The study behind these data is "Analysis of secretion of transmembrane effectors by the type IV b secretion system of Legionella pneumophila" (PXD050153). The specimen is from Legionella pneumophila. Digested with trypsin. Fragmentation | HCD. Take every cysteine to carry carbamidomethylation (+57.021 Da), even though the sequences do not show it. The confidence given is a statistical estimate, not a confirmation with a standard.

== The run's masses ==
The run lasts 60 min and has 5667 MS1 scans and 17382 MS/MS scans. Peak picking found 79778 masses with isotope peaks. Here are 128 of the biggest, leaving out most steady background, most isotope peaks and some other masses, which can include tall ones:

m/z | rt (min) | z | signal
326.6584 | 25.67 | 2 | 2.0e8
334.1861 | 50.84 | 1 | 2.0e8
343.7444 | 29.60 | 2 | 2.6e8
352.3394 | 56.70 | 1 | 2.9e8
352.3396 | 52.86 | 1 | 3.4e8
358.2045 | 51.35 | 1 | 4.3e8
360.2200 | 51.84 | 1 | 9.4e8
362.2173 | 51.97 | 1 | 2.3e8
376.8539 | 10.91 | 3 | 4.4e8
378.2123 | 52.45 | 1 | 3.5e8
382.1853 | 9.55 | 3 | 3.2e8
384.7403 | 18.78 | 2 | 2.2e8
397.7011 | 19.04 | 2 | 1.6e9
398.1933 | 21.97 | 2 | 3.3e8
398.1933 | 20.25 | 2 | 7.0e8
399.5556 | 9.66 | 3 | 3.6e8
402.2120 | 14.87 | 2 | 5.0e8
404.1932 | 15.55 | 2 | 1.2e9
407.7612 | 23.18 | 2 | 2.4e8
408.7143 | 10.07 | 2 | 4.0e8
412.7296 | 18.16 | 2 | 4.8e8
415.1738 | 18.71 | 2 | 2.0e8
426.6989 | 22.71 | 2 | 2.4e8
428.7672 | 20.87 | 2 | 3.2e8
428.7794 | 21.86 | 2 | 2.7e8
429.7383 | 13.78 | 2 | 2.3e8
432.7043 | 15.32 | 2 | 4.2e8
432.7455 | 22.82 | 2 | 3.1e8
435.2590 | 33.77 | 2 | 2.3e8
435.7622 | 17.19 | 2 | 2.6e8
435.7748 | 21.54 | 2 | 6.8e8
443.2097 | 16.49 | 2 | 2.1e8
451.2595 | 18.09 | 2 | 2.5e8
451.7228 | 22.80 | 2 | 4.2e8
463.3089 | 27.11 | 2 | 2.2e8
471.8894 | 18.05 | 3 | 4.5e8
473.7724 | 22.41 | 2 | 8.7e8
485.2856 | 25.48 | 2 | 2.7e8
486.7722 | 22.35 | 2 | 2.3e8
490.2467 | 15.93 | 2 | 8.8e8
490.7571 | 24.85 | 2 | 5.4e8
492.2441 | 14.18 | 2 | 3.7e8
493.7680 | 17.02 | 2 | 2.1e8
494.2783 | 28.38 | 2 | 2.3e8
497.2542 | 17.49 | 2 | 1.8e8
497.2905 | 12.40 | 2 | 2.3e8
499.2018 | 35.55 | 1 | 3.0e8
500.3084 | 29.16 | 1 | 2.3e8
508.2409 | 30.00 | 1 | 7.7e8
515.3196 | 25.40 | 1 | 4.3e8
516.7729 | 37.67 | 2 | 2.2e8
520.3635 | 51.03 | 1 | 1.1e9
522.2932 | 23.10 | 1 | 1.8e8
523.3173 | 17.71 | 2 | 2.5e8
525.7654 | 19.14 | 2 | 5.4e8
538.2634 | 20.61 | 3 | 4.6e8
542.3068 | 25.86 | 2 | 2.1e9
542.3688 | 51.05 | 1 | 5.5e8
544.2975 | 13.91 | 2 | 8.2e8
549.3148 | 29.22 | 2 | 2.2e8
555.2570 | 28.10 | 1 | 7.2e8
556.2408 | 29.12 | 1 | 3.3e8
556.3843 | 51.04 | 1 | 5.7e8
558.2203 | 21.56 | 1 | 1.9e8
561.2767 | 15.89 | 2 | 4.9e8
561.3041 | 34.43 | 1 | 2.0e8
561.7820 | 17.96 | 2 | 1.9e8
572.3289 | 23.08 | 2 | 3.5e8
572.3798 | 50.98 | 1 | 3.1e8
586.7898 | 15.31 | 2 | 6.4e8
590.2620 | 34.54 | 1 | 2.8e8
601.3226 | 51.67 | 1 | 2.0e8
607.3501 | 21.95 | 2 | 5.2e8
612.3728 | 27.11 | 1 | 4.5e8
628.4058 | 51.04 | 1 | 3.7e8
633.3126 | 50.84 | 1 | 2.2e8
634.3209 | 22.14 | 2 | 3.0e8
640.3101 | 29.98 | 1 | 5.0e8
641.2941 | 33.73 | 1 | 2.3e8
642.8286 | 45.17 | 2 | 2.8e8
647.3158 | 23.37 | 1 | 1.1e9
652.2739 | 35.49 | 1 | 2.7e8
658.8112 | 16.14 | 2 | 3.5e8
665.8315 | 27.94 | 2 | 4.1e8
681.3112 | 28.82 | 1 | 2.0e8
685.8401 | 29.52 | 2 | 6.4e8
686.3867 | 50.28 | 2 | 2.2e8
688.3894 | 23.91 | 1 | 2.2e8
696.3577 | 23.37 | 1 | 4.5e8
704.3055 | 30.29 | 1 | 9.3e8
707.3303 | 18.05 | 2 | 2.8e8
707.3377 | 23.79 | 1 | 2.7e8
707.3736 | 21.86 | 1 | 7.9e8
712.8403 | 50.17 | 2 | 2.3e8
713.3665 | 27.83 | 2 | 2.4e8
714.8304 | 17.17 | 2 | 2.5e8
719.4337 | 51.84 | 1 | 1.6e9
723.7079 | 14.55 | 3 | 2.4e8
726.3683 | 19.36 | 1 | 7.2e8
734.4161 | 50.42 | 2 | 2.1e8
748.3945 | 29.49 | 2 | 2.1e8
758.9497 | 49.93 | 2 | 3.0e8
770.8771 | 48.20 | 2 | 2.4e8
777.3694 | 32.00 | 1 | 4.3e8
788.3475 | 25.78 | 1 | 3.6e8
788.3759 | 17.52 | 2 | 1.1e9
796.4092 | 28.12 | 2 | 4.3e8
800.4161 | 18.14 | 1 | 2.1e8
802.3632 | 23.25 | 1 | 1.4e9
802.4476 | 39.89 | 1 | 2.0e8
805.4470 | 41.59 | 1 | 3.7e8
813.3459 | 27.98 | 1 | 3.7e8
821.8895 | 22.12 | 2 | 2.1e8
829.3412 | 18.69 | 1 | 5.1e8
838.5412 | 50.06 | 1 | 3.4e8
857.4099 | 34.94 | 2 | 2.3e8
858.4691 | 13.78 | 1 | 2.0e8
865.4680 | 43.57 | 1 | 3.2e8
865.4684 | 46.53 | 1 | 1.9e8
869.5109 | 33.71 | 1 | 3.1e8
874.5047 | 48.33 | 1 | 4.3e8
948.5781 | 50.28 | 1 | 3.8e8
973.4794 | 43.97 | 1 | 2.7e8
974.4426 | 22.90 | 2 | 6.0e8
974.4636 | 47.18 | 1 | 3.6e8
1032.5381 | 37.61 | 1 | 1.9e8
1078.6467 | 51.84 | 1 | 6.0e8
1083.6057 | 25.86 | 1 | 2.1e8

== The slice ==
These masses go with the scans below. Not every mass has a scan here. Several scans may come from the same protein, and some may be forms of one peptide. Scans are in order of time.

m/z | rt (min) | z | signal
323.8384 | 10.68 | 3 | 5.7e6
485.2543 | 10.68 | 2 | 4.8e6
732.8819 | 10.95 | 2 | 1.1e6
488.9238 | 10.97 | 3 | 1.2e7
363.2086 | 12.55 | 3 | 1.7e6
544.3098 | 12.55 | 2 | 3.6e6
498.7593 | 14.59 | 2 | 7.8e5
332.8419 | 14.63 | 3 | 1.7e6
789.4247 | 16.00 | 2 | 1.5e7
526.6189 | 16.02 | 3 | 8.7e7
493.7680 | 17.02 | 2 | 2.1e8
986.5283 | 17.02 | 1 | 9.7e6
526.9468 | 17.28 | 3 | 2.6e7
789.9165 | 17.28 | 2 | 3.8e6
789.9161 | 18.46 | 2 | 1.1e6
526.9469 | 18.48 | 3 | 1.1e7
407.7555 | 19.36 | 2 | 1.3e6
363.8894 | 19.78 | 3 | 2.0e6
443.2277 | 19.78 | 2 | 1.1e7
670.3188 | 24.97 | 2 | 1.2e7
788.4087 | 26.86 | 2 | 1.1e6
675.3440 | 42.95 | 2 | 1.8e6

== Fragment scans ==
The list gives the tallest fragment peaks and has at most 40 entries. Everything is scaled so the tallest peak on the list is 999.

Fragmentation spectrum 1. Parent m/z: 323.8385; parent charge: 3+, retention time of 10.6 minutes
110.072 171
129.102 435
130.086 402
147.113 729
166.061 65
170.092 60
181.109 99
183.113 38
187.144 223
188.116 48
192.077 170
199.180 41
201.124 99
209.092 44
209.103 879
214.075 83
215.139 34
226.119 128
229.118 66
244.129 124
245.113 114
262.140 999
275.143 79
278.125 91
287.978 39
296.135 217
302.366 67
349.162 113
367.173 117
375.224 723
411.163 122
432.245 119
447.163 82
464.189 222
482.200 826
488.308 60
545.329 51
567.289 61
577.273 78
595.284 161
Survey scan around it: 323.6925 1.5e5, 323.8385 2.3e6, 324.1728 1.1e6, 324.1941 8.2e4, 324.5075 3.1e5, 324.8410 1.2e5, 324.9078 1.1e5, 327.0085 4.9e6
Interpretation: AHSADIIDK - near certain
Protein: ATP synthase subunit b (atpF, Q5ZR97)
What each peak is: y1 at 147.113 | y2 at 262.140 | y3 at 375.224 | y3^2 at 188.116 | y4 at 488.308 | b2 at 209.103 | b3 at 296.135 | b4 at 367.173 | b5 at 482.200 | b6 at 595.284 | y1-H2O at 129.102 | y1-NH3 at 130.086 | y2-H2O at 244.129 | y2-NH3 at 245.113 | b3-H2O at 278.125 | b4-H2O at 349.162 | b5-H2O at 464.189 | b6-H2O at 577.273 | a2 at 181.109 | a6 at 567.289 | DI-CO internal at 201.124 | DI internal at 229.118 | HSAD internal at 411.163 | imm H at 110.072

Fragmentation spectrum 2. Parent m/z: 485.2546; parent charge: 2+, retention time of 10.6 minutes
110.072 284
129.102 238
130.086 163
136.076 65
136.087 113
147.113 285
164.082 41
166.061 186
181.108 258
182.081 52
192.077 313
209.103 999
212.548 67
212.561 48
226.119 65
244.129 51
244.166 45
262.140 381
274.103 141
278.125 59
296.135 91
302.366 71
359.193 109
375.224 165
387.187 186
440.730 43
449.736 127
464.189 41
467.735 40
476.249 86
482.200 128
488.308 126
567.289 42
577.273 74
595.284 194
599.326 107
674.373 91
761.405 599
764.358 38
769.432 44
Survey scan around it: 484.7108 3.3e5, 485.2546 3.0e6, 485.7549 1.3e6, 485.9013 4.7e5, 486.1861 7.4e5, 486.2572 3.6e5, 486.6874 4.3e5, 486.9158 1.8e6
Same neutral mass as scan 1, in a different charge state and at about the same time. The peaks in common include scan 1's b2, b3, b5, b6, y1, y2, y3 and y4.
Interpretation: AHSADIIDK - near certain
Protein: ATP synthase subunit b (atpF, Q5ZR97)
What each peak is: y1 at 147.113 | y2 at 262.140 | y3 at 375.224 | y4 at 488.308 | y6 at 674.373 | y7 at 761.405 | y8^2 at 449.736 | b2 at 209.103 | b3 at 296.135 | b5 at 482.200 | b6 at 595.284 | y1-H2O at 129.102 | y1-NH3 at 130.086 | y2-H2O at 244.129 | y8-H2O^2 at 440.730 | b3-H2O at 278.125 | b5-H2O at 464.189 | b6-H2O at 577.273 | a2 at 181.108 | a6 at 567.289 | precursor-H2O^2 at 476.249 | SAD internal at 274.103 | SADI internal at 387.187 | imm H at 110.072

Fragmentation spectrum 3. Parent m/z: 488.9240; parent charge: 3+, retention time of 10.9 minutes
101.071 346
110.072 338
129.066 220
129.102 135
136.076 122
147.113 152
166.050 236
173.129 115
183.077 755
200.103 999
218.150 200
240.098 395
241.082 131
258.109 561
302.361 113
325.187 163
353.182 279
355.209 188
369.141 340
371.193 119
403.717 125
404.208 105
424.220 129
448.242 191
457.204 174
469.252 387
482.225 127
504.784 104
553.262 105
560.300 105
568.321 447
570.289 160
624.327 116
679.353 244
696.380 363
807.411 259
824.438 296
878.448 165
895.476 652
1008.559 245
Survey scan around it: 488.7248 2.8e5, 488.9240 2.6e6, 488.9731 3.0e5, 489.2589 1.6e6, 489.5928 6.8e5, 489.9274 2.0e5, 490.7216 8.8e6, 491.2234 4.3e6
Interpretation: AQEQIAQQVNHAK - near certain
Protein: ATP synthase subunit b (atpF, Q5ZR97)
What each peak is: y1 at 147.113 | y2 at 218.150 | y3 at 355.209 | y4 at 469.252 | y5 at 568.321 | y6 at 696.380 | y7 at 824.438 | y8 at 895.476 | y8^2 at 448.242 | y9 at 1008.559 | y9^2 at 504.784 | b2 at 200.103 | b4 at 457.204 | b5 at 570.289 | y1-H2O at 129.102 | y6-NH3 at 679.353 | y7-NH3 at 807.411 | y7-NH3^2 at 404.208 | y8-NH3 at 878.448 | y10-NH3^2 at 560.300 | y11-H2O^2 at 624.327 | b2-NH3 at 183.077 | b5-NH3 at 553.262 | QE-H2O internal at 240.098 | QE internal at 258.109 | EQI-H2O internal at 353.182 | EQI internal at 371.193 | imm Q at 101.071 | imm H at 110.072

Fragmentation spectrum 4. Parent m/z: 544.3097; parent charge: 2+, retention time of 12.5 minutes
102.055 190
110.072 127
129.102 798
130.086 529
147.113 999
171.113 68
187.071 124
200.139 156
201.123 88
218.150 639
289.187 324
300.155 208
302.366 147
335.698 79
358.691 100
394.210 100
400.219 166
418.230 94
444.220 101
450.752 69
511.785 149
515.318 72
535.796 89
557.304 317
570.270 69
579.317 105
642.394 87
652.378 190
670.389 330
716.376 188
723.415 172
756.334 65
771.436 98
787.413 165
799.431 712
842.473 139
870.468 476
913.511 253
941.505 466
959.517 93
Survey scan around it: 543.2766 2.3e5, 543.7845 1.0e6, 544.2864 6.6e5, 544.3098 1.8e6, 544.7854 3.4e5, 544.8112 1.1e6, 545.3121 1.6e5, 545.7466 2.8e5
Interpretation: RASEIIEAAK - near certain
Protein: ATP synthase subunit b (atpF, Q5ZR97)
What each peak is: y1 at 147.113 | y2 at 218.150 | y3 at 289.187 | y4 at 418.230 | b4 at 444.220 | b5 at 557.304 | b6 at 670.389 | b6^2 at 335.698 | b7 at 799.431 | b7^2 at 400.219 | b8 at 870.468 | b9 at 941.505 | y1-H2O at 129.102 | y1-NH3 at 130.086 | y2-H2O at 200.139 | y2-NH3 at 201.123 | b6-H2O at 652.378 | a6 at 642.394 | a7 at 771.436 | a8 at 842.473 | a9 at 913.511 | precursor-NH3^2 at 535.796 | imm E at 102.055

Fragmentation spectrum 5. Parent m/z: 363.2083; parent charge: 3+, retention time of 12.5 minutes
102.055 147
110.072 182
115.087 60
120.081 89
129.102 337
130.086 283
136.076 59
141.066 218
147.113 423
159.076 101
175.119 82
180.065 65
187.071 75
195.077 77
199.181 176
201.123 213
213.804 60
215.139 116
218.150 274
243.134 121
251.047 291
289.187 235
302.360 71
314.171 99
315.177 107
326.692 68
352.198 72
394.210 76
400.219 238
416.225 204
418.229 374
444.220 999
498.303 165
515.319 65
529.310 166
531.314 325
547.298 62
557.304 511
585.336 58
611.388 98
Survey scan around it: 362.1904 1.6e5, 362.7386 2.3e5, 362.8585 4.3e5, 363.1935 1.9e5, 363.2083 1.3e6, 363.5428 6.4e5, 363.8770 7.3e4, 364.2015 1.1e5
The same neutral mass as scan 4, at another charge and at about the same time. Shared peaks include that scan's b4, b5, b7^2, y1, y2, y3 and y4.
Interpretation: RASEIIEAAK - near certain
Protein: ATP synthase subunit b (atpF, Q5ZR97)
What each peak is: y1 at 147.113 | y2 at 218.150 | y3 at 289.187 | y4 at 418.229 | y5 at 531.314 | b3 at 315.177 | b4 at 444.220 | b5 at 557.304 | b7^2 at 400.219 | y1-H2O at 129.102 | y1-NH3 at 130.086 | y2-NH3 at 201.123 | b6-H2O^2 at 326.692 | a4 at 416.225 | a5 at 529.310 | AS-H2O internal at 141.066 | AS internal at 159.076 | EI-CO internal at 215.139 | EI internal at 243.134 | IEA internal at 314.171 | imm E at 102.055

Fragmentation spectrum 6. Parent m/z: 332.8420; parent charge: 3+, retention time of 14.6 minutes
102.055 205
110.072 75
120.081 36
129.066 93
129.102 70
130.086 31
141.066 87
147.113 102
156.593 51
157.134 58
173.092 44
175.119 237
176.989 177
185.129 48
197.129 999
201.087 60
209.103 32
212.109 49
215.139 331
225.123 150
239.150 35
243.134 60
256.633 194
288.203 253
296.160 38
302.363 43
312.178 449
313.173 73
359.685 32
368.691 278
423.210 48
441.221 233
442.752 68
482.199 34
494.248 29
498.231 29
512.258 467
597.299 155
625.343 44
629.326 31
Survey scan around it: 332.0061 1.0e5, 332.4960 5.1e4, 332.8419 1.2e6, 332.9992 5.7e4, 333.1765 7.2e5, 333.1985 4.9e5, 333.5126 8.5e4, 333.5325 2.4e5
Interpretation: ELELAQ[Deamidated]HR - near certain
Protein: ATP synthase subunit b (atpF, Q5ZR97)
What each peak is: y1 at 175.119 | y2 at 312.178 | y2^2 at 156.593 | y3 at 441.221 | y4 at 512.258 | y4^2 at 256.633 | y5 at 625.343 | y5^2 at 313.173 | b2 at 243.134 | y3-H2O at 423.210 | y4-H2O at 494.248 | y6-H2O^2 at 368.691 | b2-H2O at 225.123 | a1 at 102.055 | a2 at 215.139 | LA-CO internal at 157.134 | AQ[Deamidated]-CO internal at 173.092 | LA internal at 185.129 | AQ[Deamidated] internal at 201.087 | imm H at 110.072

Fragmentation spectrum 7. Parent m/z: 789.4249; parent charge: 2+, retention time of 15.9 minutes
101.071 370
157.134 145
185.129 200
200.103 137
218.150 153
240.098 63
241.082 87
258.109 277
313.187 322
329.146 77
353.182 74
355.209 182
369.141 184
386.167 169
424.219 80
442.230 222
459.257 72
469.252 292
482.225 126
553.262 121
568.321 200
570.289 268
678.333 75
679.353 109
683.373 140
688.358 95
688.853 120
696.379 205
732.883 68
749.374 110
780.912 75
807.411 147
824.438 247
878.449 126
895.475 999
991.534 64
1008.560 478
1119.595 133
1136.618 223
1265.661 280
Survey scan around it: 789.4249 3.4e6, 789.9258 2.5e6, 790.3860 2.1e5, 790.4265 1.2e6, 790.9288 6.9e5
Against scan 3, this peptide measures about 113.09 Da heavier. The peaks in common include that scan's y2, y3, y4, y5, y6, y7, y8 and y9. Moved by the same mass: that scan's b2 to 313.187 (b3 here), b4 to 570.289 (b5 here), b5 to 683.373 (b6 here).
Interpretation: LAQEQIAQQVNHAK - near certain
Protein: ATP synthase subunit b (atpF, Q5ZR97)
What each peak is: y2 at 218.150 | y3 at 355.209 | y4 at 469.252 | y5 at 568.321 | y6 at 696.379 | y7 at 824.438 | y8 at 895.475 | y9 at 1008.560 | y10 at 1136.618 | y11 at 1265.661 | y13^2 at 732.883 | b2 at 185.129 | b3 at 313.187 | b4 at 442.230 | b5 at 570.289 | b6 at 683.373 | y6-NH3 at 679.353 | y7-NH3 at 807.411 | y8-NH3 at 878.449 | y9-NH3 at 991.534 | y10-NH3 at 1119.595 | y12-H2O^2 at 688.358 | y12-NH3^2 at 688.853 | b4-H2O at 424.219 | b5-NH3 at 553.262 | a2 at 157.134 | precursor-NH3^2 at 780.912 | AQ internal at 200.103 | QE-H2O internal at 240.098 | QE internal at 258.109 | AQE internal at 329.146 | QEQ internal at 386.167 | imm Q at 101.071

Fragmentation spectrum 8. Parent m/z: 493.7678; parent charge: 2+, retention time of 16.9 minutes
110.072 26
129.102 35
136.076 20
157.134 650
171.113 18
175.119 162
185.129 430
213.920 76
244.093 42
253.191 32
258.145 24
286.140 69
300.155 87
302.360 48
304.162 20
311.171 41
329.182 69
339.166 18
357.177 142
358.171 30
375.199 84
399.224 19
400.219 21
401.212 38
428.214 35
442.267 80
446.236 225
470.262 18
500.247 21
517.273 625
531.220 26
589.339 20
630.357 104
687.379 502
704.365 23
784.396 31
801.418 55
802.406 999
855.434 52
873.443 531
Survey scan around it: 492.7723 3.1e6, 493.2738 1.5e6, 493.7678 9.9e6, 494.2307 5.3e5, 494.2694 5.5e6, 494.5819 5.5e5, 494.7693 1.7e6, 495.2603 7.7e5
Interpretation: IADGLAAAER - near certain
Protein: ATP synthase subunit b (atpF, Q5ZR97)
What each peak is: y1 at 175.119 | y2 at 304.162 | y3 at 375.199 | y4 at 446.236 | y5 at 517.273 | y6 at 630.357 | y7 at 687.379 | y8 at 802.406 | y9 at 873.443 | b2 at 185.129 | b3 at 300.155 | b4 at 357.177 | b5 at 470.262 | y3-NH3 at 358.171 | y5-NH3 at 500.247 | y8-H2O at 784.396 | y9-H2O at 855.434 | b4-H2O at 339.166 | a2 at 157.134 | a4 at 329.182 | a5 at 442.267 | GL internal at 171.113 | ADG internal at 244.093 | DGL internal at 286.140

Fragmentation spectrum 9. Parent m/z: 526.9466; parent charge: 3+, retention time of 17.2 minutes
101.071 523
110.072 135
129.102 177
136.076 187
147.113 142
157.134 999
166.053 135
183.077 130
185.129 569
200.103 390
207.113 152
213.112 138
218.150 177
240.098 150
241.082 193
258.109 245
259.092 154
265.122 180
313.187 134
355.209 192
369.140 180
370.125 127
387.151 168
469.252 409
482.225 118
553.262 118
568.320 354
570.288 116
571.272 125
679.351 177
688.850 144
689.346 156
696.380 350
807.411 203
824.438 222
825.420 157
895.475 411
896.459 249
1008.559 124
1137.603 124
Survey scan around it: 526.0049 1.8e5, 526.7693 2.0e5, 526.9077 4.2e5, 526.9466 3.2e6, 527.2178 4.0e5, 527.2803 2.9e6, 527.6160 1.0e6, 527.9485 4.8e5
Compared with scan 7, this peptide measures about 0.98 Da heavier. Shared peaks include scan 7's y2, y3, y4, y5, y6, y7, y8 and y9. Moved by the same mass: that scan's b5 to 571.272, y10 to 1137.603.
Interpretation: LAQEQ[Deamidated]IAQQVNHAK - very likely
Protein: ATP synthase subunit b (atpF, Q5ZR97)
What each peak is: y1 at 147.113 | y2 at 218.150 | y3 at 355.209 | y4 at 469.252 | y5 at 568.320 | y6 at 696.380 | y7 at 824.438 | y8 at 895.475 | y9 at 1008.559 | y10 at 1137.603 | b2 at 185.129 | b3 at 313.187 | b5 at 571.272 | y1-H2O at 129.102 | y6-NH3 at 679.351 | y7-NH3 at 807.411 | y12-H2O^2 at 688.850 | y12-NH3^2 at 689.346 | b5-H2O at 553.262 | a2 at 157.134 | AQ internal at 200.103 | QE-H2O internal at 240.098 | EQ[Deamidated]-H2O internal at 241.082 | QE internal at 258.109 | EQ[Deamidated] internal at 259.092 | QEQ[Deamidated]-H2O internal at 369.140 | QEQ[Deamidated] internal at 387.151 | imm Q at 101.071 | imm H at 110.072

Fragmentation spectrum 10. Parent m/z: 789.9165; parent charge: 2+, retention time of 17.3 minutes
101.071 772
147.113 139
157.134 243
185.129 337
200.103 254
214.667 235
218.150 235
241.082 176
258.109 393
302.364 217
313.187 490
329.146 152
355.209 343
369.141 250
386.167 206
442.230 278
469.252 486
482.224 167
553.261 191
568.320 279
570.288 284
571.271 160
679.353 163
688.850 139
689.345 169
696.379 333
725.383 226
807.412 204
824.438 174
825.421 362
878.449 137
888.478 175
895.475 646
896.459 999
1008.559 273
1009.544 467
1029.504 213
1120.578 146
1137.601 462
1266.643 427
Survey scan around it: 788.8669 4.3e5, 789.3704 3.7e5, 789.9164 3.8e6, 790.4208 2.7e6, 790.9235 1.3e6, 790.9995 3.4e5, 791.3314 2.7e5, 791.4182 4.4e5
The same neutral mass as scan 9, at another charge and at about the same time. A modification may sit on another residue here, which would move the fragments between the two sites. Shared peaks include scan 9's b3, y1, y2, y3, y4, y5, y6 and y10.
Interpretation: LAQEQIAQ[Deamidated]QVNHAK - likely; LAQEQ[Deamidated]IAQQVNHAK - long shot
Protein: ATP synthase subunit b (atpF, Q5ZR97)
What each peak is under the best match: y1 at 147.113 | y2 at 218.150 | y3 at 355.209 | y4 at 469.252 | y5 at 568.320 | y6 at 696.379 | y7 at 825.421 | y8 at 896.459 | y9 at 1009.544 | y10 at 1137.601 | y11 at 1266.643 | b2 at 185.129 | b3 at 313.187 | b4 at 442.230 | b5 at 570.288 | y6-NH3 at 679.353 | y10-NH3 at 1120.578 | y12-H2O^2 at 688.850 | y12-NH3^2 at 689.345 | b5-NH3 at 553.261 | a2 at 157.134 | AQ internal at 200.103 | QE internal at 258.109 | AQE internal at 329.146 | QEQ internal at 386.167 | imm Q at 101.071

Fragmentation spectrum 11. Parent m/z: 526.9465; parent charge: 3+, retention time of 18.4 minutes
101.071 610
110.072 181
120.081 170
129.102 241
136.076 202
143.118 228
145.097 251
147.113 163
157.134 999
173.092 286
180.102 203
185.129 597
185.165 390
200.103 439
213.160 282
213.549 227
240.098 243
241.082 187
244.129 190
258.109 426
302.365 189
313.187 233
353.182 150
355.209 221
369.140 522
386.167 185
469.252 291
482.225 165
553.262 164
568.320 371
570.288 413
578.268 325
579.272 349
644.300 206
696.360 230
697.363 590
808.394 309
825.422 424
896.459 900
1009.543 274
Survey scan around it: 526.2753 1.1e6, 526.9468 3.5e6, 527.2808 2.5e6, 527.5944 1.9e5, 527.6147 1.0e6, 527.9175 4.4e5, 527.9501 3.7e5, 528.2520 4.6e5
Same precursor as scan 9. A modification may sit on another residue here, which would move the fragments between the two sites. Recurring here: scan 9's b2, b3, y1, y3, y4 and y5.
Interpretation: LAQEQIAQQ[Deamidated]VNHAK - near certain
Protein: ATP synthase subunit b (atpF, Q5ZR97)
What each peak is: y1 at 147.113 | y3 at 355.209 | y4 at 469.252 | y5 at 568.320 | y6 at 697.363 | y7 at 825.422 | y8 at 896.459 | y9 at 1009.543 | b2 at 185.129 | b3 at 313.187 | b5 at 570.288 | y1-H2O at 129.102 | y7-NH3 at 808.394 | b5-NH3 at 553.262 | a2 at 157.134 | AQ internal at 200.103 | QE-H2O internal at 240.098 | QE internal at 258.109 | QEQ internal at 386.167 | imm Q at 101.071 | imm H at 110.072

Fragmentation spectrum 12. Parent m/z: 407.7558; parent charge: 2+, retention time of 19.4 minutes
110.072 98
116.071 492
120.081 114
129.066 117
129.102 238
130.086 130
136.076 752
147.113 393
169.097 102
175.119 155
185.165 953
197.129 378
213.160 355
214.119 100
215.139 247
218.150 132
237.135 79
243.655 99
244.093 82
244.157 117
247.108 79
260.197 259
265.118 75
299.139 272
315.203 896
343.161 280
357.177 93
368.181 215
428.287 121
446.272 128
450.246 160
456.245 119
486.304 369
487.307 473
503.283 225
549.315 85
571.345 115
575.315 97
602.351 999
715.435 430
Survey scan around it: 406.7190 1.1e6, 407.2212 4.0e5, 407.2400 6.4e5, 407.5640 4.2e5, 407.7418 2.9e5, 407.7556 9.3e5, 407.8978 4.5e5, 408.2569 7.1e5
Interpretation: VLVNELK - very likely
Protein: ABC transporter substrate-binding protein (JBJ86_08455, A0AAN5T0S6)
What each peak is: y1 at 147.113 | y2 at 260.197 | y4 at 503.283 | y5 at 602.351 | y6 at 715.435 | b2 at 213.160 | y1-H2O at 129.102 | y1-NH3 at 130.086 | a2 at 185.165 | VNE internal at 343.161 | NEL internal at 357.177 | LVNE internal at 456.245

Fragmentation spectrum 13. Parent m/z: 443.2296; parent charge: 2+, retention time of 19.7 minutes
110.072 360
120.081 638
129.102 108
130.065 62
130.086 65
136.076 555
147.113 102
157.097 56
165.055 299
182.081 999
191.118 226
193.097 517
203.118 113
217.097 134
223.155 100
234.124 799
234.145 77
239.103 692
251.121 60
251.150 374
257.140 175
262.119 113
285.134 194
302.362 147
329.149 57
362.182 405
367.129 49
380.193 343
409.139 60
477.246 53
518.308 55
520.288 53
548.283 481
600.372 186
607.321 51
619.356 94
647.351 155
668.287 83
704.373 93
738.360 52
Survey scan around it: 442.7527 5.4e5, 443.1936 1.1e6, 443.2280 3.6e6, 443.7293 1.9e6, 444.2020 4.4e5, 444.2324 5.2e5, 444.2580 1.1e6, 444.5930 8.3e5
Interpretation: HLEPAVGY - toss-up; HIEPAVGY - toss-up
Protein: Lipid A acyltransferase PagP (pagP, Q5ZZI5)
What each peak is under the best match: y1 at 182.081 | y2 at 239.103 | b2 at 251.150 | b3 at 380.193 | b4 at 477.246 | b5 at 548.283 | b6 at 647.351 | b7 at 704.373 | b3-H2O at 362.182 | a2 at 223.155 | a5 at 520.288 | a6 at 619.356 | VG-CO internal at 129.102 | VG internal at 157.097 | imm H at 110.072 | imm Y at 136.076

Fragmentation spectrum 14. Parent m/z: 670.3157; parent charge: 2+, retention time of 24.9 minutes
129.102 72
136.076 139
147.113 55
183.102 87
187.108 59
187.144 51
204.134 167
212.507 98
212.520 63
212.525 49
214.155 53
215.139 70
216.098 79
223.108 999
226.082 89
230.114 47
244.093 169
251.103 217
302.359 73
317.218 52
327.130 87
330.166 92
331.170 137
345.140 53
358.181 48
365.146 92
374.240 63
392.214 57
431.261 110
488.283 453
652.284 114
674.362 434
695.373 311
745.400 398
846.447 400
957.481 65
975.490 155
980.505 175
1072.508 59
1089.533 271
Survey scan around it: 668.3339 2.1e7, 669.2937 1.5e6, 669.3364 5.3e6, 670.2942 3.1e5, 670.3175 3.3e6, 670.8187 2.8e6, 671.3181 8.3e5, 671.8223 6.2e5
Interpretation: SYNETAWGGGLGK - near certain
Protein: Lipid A acyltransferase PagP (pagP, Q5ZZI5)
What each peak is: y1 at 147.113 | y2 at 204.134 | y3 at 317.218 | y4 at 374.240 | y5 at 431.261 | y6 at 488.283 | y7 at 674.362 | y8 at 745.400 | y9 at 846.447 | y10 at 975.490 | y11 at 1089.533 | b2 at 251.103 | b3 at 365.146 | y1-H2O at 129.102 | y2-NH3 at 187.108 | y10-H2O at 957.481 | y11-NH3 at 1072.508 | a2 at 223.108 | NE-CO internal at 216.098 | NE-H2O internal at 226.082 | NE internal at 244.093 | NET-H2O internal at 327.130 | NET internal at 345.140 | imm Y at 136.076

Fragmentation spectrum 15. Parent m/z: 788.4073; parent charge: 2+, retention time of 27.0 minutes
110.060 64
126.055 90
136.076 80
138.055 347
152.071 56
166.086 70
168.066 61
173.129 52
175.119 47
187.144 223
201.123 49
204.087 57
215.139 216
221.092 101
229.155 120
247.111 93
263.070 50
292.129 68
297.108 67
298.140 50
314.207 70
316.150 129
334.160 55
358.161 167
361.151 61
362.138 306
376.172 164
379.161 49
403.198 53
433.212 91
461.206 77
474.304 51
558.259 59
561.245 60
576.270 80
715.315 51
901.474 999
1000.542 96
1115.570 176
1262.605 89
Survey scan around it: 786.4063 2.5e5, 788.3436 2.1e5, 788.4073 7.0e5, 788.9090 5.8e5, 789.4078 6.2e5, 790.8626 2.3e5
Interpretation: TIVM[Oxidation]DVPSQDVISR - near certain
Protein: Slipin family protein (JBJ86_03455, A0AAN5PFE0)
What each peak is: y1 at 175.119 | y4 at 474.304 | y8 at 901.474 | y9 at 1000.542 | y10 at 1115.570 | y11 at 1262.605 | b2 at 215.139 | b3 at 314.207 | b5 at 576.270 | b5-H2O at 558.259 | a2 at 187.144 | IS-CO internal at 173.129 | IS internal at 201.123 | VM[Oxidation] internal at 247.111 | M[Oxidation]D internal at 263.070 | VM[Oxidation]D internal at 362.138 | VM[Oxidation]DV internal at 461.206

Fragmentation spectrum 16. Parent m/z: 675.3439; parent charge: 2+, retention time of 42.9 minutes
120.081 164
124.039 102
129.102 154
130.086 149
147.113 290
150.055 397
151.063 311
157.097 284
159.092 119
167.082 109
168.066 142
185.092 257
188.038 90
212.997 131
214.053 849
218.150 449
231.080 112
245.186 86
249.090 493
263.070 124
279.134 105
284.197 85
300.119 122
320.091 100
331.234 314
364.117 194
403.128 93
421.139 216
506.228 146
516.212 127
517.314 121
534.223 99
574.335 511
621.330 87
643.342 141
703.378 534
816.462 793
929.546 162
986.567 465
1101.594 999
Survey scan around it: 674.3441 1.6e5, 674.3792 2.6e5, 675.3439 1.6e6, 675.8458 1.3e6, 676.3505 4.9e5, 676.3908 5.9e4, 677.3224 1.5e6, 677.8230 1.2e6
Interpretation: TM[Oxidation]DGLLEGWLAK - near certain
Protein: Type 4 apparatus protein DotY (dotY, Q5ZYR7)
What each peak is: y1 at 147.113 | y2 at 218.150 | y3 at 331.234 | y4 at 517.314 | y5 at 574.335 | y6 at 703.378 | y7 at 816.462 | y8 at 929.546 | y9 at 986.567 | y10 at 1101.594 | b2 at 249.090 | b3 at 364.117 | b4 at 421.139 | b5 at 534.223 | y1-H2O at 129.102 | y1-NH3 at 130.086 | b2-CH4SO at 185.092 | b2-H2O at 231.080 | b3-CH4SO at 300.119 | b4-H2O at 403.128 | b5-H2O at 516.212 | a5 at 506.228 | precursor-CH4SO^2 at 643.342 | M[Oxidation]D internal at 263.070 | GLL internal at 284.197 | M[Oxidation]DG internal at 320.091 | imm W at 159.092

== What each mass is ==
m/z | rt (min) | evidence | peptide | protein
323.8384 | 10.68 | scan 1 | AHSADIIDK | atpF
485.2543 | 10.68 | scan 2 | AHSADIIDK | atpF
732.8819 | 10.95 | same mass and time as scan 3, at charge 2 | AQEQIAQQVNHAK | atpF
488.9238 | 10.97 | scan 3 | AQEQIAQQVNHAK | atpF
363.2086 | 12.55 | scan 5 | RASEIIEAAK | atpF
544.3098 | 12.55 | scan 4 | RASEIIEAAK | atpF
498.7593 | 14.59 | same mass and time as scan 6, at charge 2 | ELELAQ[Deamidated]HR | atpF
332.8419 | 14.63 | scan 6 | ELELAQ[Deamidated]HR | atpF
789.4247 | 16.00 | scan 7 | LAQEQIAQQVNHAK | atpF
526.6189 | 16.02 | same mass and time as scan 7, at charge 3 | LAQEQIAQQVNHAK | atpF
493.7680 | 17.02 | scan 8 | IADGLAAAER | atpF
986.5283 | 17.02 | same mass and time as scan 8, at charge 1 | IADGLAAAER | atpF
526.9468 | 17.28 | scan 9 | LAQEQ[Deamidated]IAQQVNHAK | atpF
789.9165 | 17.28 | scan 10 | LAQEQIAQ[Deamidated]QVNHAK (site uncertain) | atpF
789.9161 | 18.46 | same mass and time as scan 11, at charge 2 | LAQEQIAQQ[Deamidated]VNHAK | atpF
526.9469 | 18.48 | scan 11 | LAQEQIAQQ[Deamidated]VNHAK | atpF
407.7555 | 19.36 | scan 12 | VLVNELK | ABC transporter substrate-binding protein (A0AAN5T0S6)
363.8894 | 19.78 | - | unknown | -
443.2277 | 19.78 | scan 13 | HLEPAVGY (I or L uncertain) | pagP
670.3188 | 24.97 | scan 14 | SYNETAWGGGLGK | pagP
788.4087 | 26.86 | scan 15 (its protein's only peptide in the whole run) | TIVM[Oxidation]DVPSQDVISR | Slipin family protein (A0AAN5PFE0) (rests on one peptide)
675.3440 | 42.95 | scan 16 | TM[Oxidation]DGLLEGWLAK | dotY

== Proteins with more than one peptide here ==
- Scans 1, 2, 3, 4, 5, 6, 7, 8, 9, 10 and 11: 6 peptides of ATP synthase subunit b (atpF, Q5ZR97). These scans cover residues 40-49, 53-60, 70-78, 82-91 and 104-117 of its 156 residues.
- Scans 13 and 14: 2 peptides of Lipid A acyltransferase PagP (pagP, Q5ZZI5). These scans cover residues 72-84 and 107-114 of its 190 residues.